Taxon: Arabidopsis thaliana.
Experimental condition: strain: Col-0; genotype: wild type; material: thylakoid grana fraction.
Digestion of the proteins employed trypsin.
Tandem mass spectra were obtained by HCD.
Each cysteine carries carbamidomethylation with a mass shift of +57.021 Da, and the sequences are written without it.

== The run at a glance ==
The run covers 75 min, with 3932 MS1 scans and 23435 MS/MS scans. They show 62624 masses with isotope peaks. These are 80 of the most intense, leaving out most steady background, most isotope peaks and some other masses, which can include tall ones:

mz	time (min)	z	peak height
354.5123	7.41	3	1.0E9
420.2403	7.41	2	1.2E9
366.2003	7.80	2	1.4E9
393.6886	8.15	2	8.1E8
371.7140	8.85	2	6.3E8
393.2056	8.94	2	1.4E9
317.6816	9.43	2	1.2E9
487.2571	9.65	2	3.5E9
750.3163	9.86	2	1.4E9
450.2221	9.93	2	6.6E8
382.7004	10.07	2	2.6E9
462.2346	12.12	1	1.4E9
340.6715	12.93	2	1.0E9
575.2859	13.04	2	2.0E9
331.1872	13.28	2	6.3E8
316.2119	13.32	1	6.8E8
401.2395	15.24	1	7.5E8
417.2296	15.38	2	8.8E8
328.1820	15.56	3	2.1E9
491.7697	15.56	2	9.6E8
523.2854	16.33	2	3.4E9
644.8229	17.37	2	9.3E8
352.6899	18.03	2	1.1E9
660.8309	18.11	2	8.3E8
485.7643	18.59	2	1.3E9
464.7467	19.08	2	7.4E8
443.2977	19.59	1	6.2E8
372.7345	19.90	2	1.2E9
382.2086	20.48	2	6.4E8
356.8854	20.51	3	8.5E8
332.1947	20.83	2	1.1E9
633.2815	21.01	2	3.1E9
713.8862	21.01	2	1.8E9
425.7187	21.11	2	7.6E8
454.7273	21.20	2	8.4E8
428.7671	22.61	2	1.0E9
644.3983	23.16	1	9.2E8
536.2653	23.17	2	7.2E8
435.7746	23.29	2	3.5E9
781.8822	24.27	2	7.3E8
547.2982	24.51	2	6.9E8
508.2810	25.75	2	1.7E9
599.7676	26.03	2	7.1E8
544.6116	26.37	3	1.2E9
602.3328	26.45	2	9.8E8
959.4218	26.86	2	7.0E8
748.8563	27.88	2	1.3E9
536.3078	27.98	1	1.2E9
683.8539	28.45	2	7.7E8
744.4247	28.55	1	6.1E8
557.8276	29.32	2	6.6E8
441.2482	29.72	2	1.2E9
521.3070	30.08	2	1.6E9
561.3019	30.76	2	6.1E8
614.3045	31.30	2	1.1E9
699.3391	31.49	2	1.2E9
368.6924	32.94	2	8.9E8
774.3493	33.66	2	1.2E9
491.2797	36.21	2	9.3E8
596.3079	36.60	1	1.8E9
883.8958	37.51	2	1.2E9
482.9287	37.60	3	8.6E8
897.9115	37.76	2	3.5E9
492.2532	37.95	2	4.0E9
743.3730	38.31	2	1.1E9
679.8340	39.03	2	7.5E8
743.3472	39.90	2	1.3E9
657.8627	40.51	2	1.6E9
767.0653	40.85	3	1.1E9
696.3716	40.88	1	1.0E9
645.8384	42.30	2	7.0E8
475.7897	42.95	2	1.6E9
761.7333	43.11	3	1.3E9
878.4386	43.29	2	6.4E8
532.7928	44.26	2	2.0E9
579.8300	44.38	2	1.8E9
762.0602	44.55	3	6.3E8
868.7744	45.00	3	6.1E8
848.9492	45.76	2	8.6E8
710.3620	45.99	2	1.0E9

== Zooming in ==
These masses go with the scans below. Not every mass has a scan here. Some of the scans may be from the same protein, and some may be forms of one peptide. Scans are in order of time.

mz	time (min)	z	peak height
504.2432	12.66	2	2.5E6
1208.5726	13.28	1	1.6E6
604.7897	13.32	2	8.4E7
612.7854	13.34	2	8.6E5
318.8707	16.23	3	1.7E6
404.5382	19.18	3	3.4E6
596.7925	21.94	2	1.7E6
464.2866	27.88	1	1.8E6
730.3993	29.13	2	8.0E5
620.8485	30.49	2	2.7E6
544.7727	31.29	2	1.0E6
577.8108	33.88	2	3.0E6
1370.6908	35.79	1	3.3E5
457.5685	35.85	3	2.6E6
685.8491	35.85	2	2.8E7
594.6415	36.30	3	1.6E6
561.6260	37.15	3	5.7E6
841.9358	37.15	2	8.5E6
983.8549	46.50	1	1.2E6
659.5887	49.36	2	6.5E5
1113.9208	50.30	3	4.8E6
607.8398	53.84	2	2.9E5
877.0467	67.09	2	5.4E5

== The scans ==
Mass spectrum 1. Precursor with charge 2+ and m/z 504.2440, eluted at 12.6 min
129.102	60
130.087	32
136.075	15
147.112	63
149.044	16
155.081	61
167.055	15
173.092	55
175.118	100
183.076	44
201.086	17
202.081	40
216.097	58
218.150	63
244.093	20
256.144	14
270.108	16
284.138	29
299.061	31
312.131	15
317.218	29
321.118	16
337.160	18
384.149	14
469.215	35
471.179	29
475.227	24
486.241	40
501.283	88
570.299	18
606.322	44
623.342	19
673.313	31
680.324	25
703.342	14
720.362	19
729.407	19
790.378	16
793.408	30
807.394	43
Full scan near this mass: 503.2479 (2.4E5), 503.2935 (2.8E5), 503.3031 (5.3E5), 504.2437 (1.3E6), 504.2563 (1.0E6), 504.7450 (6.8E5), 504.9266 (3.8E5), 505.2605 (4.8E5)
Fragment matches:
147.112 → y1
218.150 → y2
317.218 → y3
606.322 → y5
720.362 → y6
807.394 → y7
201.086 → b2
129.102 → y1-H2O
130.087 → y1-NH3
501.283 → y4-H2O
703.342 → y6-NH3
790.378 → y7-NH3
183.076 → b2-H2O
270.108 → b3-H2O
384.149 → b4-H2O
471.179 → b5-H2O
173.092 → a2
Assignment: EASNSW(ox)VAK
Assignment confidence: 75%
Competing matches: other (25%)

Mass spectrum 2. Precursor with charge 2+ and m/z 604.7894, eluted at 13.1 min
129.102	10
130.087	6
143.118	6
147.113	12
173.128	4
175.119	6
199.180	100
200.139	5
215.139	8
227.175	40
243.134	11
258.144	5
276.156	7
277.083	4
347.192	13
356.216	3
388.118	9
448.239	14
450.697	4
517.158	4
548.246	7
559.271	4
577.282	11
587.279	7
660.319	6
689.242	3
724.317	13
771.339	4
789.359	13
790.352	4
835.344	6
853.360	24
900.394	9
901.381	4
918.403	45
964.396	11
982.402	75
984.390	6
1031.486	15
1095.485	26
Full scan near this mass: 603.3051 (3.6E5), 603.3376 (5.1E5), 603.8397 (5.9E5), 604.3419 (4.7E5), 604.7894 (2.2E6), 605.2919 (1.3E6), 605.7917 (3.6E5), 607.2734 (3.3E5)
Fragment matches:
147.113 → y1
276.156 → y2
347.192 → y3
448.239 → y4
577.282 → y5
724.317 → y6
853.360 → y7
982.402 → y8
1095.485 → y9
548.246 → y9++
227.175 → b2
356.216 → b3
129.102 → y1-H2O
130.087 → y1-NH3
258.144 → y2-H2O
559.271 → y5-H2O
660.319 → y6-CH4SO
789.359 → y7-CH4SO
835.344 → y7-H2O
918.403 → y8-CH4SO
964.396 → y8-H2O
1031.486 → y9-CH4SO
199.180 → a2
215.139 → int LE-CO
243.134 → int LE
277.083 → int EM(ox)
Assignment: ILEEM(ox)ETAEK
Assignment confidence: 99%

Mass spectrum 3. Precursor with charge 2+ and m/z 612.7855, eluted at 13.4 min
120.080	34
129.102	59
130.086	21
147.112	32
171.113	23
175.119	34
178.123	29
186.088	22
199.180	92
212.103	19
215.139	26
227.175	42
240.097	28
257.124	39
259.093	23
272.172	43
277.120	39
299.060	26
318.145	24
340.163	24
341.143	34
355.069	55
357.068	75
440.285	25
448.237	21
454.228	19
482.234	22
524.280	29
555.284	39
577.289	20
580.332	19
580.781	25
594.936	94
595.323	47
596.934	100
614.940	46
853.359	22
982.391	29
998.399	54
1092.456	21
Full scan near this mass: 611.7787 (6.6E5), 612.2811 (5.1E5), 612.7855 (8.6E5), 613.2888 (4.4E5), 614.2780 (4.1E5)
Fragment matches:
147.112 → y1
448.237 → y4
577.289 → y5
998.399 → y8
227.175 → b2
129.102 → y1-H2O
130.086 → y1-NH3
199.180 → a2
Assignment: ILEEM(diox)ETAEK
Assignment confidence: 40%
Competing matches: other (60%)

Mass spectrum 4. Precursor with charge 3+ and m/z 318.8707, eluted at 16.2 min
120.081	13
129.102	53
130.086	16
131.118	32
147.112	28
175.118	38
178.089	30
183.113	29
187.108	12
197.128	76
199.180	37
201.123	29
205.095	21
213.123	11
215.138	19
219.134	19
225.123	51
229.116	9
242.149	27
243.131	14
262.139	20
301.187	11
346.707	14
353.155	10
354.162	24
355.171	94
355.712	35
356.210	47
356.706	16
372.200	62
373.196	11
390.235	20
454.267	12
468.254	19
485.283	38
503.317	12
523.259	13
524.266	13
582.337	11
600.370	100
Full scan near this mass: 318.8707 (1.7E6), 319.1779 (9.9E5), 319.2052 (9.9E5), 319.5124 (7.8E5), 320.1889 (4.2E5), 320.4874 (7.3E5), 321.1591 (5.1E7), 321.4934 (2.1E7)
Fragment matches:
147.112 → y1
262.139 → y2
390.235 → y3
503.317 → y4
600.370 → y5
129.102 → y1-H2O
130.086 → y1-NH3
187.108 → y3-NH3++
355.712 → y6-H2O++
199.180 → a2
454.267 → int PLKD
Assignment: LIQPLKDK
Assignment confidence: 98%

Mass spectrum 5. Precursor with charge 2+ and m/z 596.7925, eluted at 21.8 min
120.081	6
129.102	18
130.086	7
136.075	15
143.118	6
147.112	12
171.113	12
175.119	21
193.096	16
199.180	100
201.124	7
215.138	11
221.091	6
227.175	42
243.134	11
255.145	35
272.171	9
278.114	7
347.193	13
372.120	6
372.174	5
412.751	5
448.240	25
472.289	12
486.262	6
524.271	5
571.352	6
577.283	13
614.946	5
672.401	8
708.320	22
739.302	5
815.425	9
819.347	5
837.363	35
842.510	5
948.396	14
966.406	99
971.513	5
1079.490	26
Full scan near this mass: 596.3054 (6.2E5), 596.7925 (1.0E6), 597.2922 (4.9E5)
Compared with scan 2, this peptide measures about 15.99 Da lighter. Recurring here: that scan's b2, y1, y3, y4 and y5. Shifted by that mass: scan 2's y6 to 708.320, y7 to 837.363, y8 to 966.406, y9 to 1079.490.
Fragment matches:
147.112 → y1
347.193 → y3
448.240 → y4
577.283 → y5
708.320 → y6
837.363 → y7
966.406 → y8
1079.490 → y9
227.175 → b2
129.102 → y1-H2O
130.086 → y1-NH3
819.347 → y7-H2O
948.396 → y8-H2O
199.180 → a2
215.138 → int LE-CO
243.134 → int LE
372.174 → int LEE
Assignment: ILEEMETAEK
Assignment confidence: 99%

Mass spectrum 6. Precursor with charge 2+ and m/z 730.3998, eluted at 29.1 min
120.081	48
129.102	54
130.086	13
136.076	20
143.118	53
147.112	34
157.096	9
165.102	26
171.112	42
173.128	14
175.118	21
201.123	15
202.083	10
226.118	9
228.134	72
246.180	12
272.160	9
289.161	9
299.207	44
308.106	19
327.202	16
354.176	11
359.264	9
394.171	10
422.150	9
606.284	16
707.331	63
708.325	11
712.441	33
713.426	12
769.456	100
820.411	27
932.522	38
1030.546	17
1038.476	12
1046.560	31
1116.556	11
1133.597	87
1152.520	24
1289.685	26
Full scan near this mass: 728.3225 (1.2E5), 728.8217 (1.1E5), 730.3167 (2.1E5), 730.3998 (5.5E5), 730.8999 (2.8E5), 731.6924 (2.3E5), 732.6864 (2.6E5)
Fragment matches:
147.112 → y1
246.180 → y2
359.264 → y3
712.441 → y6
769.456 → y7
932.522 → y8
1046.560 → y9
1133.597 → y10
1289.685 → y12
171.112 → b2
228.134 → b3
327.202 → b4
129.102 → y1-H2O
130.086 → y1-NH3
1116.556 → y10-NH3
143.118 → a2
299.207 → a4
157.096 → int VG
202.083 → int SN
226.118 → int PQ
354.176 → int PQQ
136.076 → imm Y
Assignment: AVGVSNYGPQQLVK
Assignment confidence: 99%

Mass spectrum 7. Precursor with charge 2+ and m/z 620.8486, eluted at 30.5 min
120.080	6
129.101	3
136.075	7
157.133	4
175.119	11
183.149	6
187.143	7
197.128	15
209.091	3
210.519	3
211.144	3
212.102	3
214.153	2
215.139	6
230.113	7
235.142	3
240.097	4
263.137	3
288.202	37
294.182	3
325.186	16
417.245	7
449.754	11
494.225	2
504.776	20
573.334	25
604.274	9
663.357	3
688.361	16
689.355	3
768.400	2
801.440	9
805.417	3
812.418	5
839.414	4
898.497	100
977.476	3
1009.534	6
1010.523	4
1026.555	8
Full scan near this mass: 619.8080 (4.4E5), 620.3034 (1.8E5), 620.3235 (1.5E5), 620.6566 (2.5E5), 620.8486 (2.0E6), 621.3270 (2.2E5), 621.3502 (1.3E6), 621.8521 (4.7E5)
Fragment matches:
175.119 → y1
288.202 → y2
417.245 → y3
573.334 → y5
688.361 → y6
801.440 → y7
898.497 → y8
449.754 → y8++
1026.555 → y9
215.139 → b2
1009.534 → y9-NH3
504.776 → y9-H2O++
197.128 → b2-H2O
325.186 → b3-H2O
187.143 → a2
183.149 → int PL-CO
211.144 → int PL
212.102 → int TQ-H2O
230.113 → int TQ
Assignment: ITQPLDGVEIR
Assignment confidence: 99%

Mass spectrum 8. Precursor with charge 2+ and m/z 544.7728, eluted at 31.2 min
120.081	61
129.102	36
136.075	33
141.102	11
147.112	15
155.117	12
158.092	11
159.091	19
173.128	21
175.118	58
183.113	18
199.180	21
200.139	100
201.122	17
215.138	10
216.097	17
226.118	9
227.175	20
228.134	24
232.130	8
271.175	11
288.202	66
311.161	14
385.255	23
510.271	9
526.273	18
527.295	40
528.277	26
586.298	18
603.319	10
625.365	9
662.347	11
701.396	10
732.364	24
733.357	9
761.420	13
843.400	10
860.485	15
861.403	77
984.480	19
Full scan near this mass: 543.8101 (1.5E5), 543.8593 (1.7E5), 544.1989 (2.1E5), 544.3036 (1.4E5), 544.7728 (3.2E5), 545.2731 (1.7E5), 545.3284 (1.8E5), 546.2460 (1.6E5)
Fragment matches:
175.118 → y1
288.202 → y2
385.255 → y3
603.319 → y4
732.364 → y5
861.403 → y6
228.134 → b2
158.092 → y1-NH3
271.175 → y2-NH3
586.298 → y4-NH3
843.400 → y6-H2O
200.139 → a2
159.091 → imm W
Assignment: NIEEW(diox)PLR
Assignment confidence: 90%

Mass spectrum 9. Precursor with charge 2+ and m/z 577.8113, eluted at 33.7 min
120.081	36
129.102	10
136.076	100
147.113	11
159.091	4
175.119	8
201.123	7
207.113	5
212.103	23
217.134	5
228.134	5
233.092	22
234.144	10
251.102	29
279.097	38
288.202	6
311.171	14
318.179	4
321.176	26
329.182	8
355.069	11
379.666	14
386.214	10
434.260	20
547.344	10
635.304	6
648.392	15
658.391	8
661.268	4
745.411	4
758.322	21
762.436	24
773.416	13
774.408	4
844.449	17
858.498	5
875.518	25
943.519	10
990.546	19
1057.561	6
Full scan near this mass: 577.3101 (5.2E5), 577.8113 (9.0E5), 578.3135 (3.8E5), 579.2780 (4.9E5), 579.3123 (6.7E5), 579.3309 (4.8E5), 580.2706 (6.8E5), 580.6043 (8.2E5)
Fragment matches:
175.119 → y1
288.202 → y2
658.391 → y6
773.416 → y7
844.449 → y8
943.519 → y9
1057.561 → y10
212.103 → b2
311.171 → b3
Assignment: PNVADAVAELR
Assignment confidence: 99%
Likely co-fragmented peptide: YDLNTIISSK, charge 2, m/z 577.31; its peaks: y1 147.113, y2 234.144, b2 279.097, y3 321.176, y4 434.260, y5 547.344, y6 648.392, y7 762.436, y8 875.518, y9 990.546

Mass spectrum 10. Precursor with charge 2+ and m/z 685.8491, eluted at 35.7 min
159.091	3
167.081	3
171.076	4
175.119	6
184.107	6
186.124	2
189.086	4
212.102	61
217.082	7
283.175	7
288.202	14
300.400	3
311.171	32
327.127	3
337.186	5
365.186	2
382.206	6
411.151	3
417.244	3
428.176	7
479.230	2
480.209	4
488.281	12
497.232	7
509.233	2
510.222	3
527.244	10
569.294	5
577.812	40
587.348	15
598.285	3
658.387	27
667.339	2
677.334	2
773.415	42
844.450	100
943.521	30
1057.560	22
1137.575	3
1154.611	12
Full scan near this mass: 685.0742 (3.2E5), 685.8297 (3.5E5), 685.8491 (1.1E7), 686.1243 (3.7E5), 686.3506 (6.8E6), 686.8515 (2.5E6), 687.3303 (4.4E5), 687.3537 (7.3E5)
Relative to scan 9, the neutral mass is about 216.08 Da heavier. Shared peaks include scan 9's y1, y2, y6, y7, y8, y9 and y10. Moved by the same mass: that scan's b2 to 428.176 (b4 here), b3 to 527.244 (b5 here).
Fragment matches:
175.119 → y1
288.202 → y2
417.244 → y3
488.281 → y4
587.348 → y5
658.387 → y6
773.415 → y7
844.450 → y8
943.521 → y9
1057.560 → y10
1154.611 → y11
577.812 → y11++
217.082 → b2
428.176 → b4
527.244 → b5
598.285 → b6
569.294 → y11-NH3++
411.151 → b4-NH3
509.233 → b5-H2O
510.222 → b5-NH3
189.086 → a2
677.334 → precursor-NH3++
184.107 → int PN-CO
212.102 → int PN
311.171 → int PNV
327.127 → int DPN
382.206 → int PNVA
497.232 → int PNVAD
Assignment: TDPNVADAVAELR
Assignment confidence: 99%

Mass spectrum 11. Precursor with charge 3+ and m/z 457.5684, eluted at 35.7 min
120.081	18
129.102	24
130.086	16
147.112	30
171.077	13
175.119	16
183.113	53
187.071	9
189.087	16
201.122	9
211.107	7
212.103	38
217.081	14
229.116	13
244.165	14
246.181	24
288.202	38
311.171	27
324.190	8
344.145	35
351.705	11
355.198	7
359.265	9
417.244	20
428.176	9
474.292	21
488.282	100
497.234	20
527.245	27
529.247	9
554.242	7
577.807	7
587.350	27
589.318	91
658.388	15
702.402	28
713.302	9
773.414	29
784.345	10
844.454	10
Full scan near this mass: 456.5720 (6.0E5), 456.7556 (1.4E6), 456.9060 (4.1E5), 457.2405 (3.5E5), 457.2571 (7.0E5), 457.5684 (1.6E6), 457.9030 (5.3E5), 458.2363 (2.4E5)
Same neutral mass as scan 10, in a different charge state and at about the same time. Shared peaks include scan 10's y2, y3, y4, y5, y6, y7, y8 and y11++.
Fragment matches:
175.119 → y1
288.202 → y2
417.244 → y3
488.282 → y4
587.350 → y5
658.388 → y6
773.414 → y7
844.454 → y8
577.807 → y11++
217.081 → b2
428.176 → b4
527.245 → b5
713.302 → b7
784.345 → b8
189.087 → a2
311.171 → int PNV
497.234 → int PNVAD
Assignment: TDPNVADAVAELR
Assignment confidence: 99%

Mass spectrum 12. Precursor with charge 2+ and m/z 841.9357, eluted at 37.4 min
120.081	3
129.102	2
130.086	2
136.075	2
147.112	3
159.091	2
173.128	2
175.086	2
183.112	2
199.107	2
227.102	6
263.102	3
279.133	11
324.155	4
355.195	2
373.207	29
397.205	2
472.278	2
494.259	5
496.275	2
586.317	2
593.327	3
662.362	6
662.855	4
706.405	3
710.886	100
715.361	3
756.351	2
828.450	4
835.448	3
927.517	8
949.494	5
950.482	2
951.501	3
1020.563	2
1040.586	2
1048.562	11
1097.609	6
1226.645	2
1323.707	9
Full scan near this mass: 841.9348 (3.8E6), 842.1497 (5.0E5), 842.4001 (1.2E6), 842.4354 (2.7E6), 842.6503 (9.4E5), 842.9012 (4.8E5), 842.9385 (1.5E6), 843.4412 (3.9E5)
Fragment matches:
147.112 → y1
373.207 → y3
472.278 → y4
586.317 → y5
715.361 → y6
828.450 → y7
927.517 → y8
1040.586 → y9
1097.609 → y10
1226.645 → y11
1323.707 → y12
662.362 → y12++
710.886 → y13++
263.102 → b2
756.351 → b7
129.102 → y1-H2O
130.086 → y1-NH3
355.195 → y3-H2O
950.482 → b9-H2O
199.107 → int PE-CO
227.102 → int PE
324.155 → int PPE
397.205 → int PEGI
494.259 → int PPEGI
496.275 → int PEGIV
593.327 → int PPEGIV
120.081 → imm F
Assignment: FDPPEGIVIENVPEK
Assignment confidence: 99%

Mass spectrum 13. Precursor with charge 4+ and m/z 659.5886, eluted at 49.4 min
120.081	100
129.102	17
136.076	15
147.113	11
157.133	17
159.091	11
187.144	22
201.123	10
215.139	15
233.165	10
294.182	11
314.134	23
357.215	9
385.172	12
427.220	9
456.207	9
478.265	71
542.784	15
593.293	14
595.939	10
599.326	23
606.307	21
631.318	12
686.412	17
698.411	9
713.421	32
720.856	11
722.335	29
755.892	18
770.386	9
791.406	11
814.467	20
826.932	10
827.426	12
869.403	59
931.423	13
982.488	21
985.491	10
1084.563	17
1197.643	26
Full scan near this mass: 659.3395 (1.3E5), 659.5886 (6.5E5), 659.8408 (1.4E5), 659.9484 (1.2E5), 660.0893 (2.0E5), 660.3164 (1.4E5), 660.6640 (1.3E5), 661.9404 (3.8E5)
Fragment matches:
147.113 → y1
294.182 → y2
478.265 → y4
593.293 → y5
722.335 → y6
869.403 → y7
982.488 → y8
985.491 → b8
1084.563 → b9
542.784 → b9++
1197.643 → b10
599.326 → b10++
755.892 → b13++
791.406 → b14++
826.932 → b15++
129.102 → y1-H2O
314.134 → int PTD
385.172 → int PTDA
427.220 → int LPTD
456.207 → int PTDAA
120.081 → imm F
827.426 → b15++ iso1
Assignment: EKRDDDLLVLPTDAALFEDPSFK with an M+1 precursor
Assignment confidence: 99%

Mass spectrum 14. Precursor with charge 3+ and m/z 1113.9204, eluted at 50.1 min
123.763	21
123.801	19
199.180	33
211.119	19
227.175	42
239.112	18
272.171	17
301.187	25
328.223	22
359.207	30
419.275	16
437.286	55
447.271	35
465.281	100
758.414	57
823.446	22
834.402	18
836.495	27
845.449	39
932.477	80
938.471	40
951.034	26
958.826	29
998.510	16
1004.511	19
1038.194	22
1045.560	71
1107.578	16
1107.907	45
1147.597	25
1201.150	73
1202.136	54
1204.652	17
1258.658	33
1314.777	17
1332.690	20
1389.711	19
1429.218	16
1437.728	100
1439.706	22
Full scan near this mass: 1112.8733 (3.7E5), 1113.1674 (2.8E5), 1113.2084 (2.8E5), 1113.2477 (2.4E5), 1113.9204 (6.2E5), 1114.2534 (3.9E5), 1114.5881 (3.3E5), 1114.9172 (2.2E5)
Fragment matches: no ion series assigned
Assignment: unknown

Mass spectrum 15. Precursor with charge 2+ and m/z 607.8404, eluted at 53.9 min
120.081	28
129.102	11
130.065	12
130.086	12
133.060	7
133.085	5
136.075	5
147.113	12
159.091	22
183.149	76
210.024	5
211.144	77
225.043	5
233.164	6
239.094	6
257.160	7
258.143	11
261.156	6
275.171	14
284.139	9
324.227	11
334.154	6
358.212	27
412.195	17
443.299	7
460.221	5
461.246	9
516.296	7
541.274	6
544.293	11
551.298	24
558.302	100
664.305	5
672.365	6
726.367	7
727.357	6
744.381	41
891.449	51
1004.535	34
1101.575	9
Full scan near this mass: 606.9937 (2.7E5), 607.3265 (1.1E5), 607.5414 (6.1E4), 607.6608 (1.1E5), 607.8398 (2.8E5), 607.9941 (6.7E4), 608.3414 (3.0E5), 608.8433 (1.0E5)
Fragment matches:
147.113 → y1
275.171 → y2
461.246 → y3
558.302 → y4
744.381 → y5
891.449 → y6
1004.535 → y7
551.298 → y8++
211.144 → b2
324.227 → b3
129.102 → y1-H2O
130.086 → y1-NH3
257.160 → y2-H2O
258.143 → y2-NH3
541.274 → y4-NH3
727.357 → y5-NH3
183.149 → a2
284.139 → int WP
334.154 → int FW
358.212 → int PLF
412.195 → int PWQ
544.293 → int PLFW
120.081 → imm F
159.091 → imm W
Assignment: LPLFWPWQK
Assignment confidence: 99%

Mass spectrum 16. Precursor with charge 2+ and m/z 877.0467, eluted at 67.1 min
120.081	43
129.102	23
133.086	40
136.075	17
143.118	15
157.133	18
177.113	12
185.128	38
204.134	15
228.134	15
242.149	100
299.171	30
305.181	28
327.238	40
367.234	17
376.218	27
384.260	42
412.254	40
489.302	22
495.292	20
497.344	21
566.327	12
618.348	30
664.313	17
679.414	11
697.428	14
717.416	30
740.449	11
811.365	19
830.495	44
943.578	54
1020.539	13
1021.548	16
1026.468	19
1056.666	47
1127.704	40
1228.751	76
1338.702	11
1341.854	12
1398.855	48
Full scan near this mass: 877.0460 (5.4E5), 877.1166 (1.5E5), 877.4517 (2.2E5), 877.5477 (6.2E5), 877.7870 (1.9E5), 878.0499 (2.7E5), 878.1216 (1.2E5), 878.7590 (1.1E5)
Fragment matches:
204.134 → y2
305.181 → y3
376.218 → y4
489.302 → y5
618.348 → y6
717.416 → y7
830.495 → y8
943.578 → y9
1056.666 → y10
1127.704 → y11
1228.751 → y12
1341.854 → y13
1398.855 → y14
185.128 → b2
242.149 → b3
412.254 → b5
697.428 → b8
129.102 → y1-H2O
679.414 → b8-H2O
157.133 → a2
384.260 → a5
228.134 → int GLG
299.171 → int AGLG
Assignment: IAGLGLTALLLVELATGK
Assignment confidence: 99%

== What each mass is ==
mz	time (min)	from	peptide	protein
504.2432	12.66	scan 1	EASNSW(ox)VAK (uncertain)	PSB27-1, if the peptide is right
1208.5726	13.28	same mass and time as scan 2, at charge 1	ILEEM(ox)ETAEK	PSB27-1
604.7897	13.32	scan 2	ILEEM(ox)ETAEK	PSB27-1
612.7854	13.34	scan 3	ILEEM(diox)ETAEK (only a guess)	PSB27-1, if the peptide is right
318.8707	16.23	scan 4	LIQPLKDK	APXT
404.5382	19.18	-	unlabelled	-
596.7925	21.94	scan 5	ILEEMETAEK	PSB27-1
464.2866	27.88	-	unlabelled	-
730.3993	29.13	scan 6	AVGVSNYGPQQLVK	PLR1
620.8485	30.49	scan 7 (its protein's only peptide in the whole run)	ITQPLDGVEIR	Transmembrane protein (Q8LDU3) (rests on one peptide)
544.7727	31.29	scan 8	NIEEW(diox)PLR	APXT
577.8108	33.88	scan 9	PNVADAVAELR	PSB27-1
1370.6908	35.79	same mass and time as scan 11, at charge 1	TDPNVADAVAELR	PSB27-1
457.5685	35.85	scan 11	TDPNVADAVAELR	PSB27-1
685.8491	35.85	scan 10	TDPNVADAVAELR	PSB27-1
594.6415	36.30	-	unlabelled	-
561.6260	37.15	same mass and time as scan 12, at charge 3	FDPPEGIVIENVPEK	APXT
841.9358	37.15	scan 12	FDPPEGIVIENVPEK	APXT
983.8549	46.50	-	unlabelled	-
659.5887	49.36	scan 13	EKRDDDLLVLPTDAALFEDPSFK with an M+1 precursor	APXT
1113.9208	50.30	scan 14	unlabelled	-
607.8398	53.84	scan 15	LPLFWPWQK	PLR1
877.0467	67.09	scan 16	IAGLGLTALLLVELATGK	hypothetical protein (A0A384KES6)

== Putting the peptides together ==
- Scans 2, 5, 9, 10 and 11: 3 peptides of Photosystem II repair protein PSB27-H1, chloroplastic (PSB27-1, Q9LR64). These scans cover residues 94-106 and 159-168 of its 174 residues. Scans 1 and 3 may belong here too.
- Scans 4, 8, 12 and 13: 4 peptides of L-ascorbate peroxidase T, chloroplastic (APXT, Q42593). These scans cover residues 120-127, 154-161, 290-312 and 343-357 of its 426 residues.
- Scans 6 and 15: 2 peptides of Pyridoxal reductase, chloroplastic (PLR1, Q56Y42). These scans cover residues 31-39 and 193-206 of its 365 residues.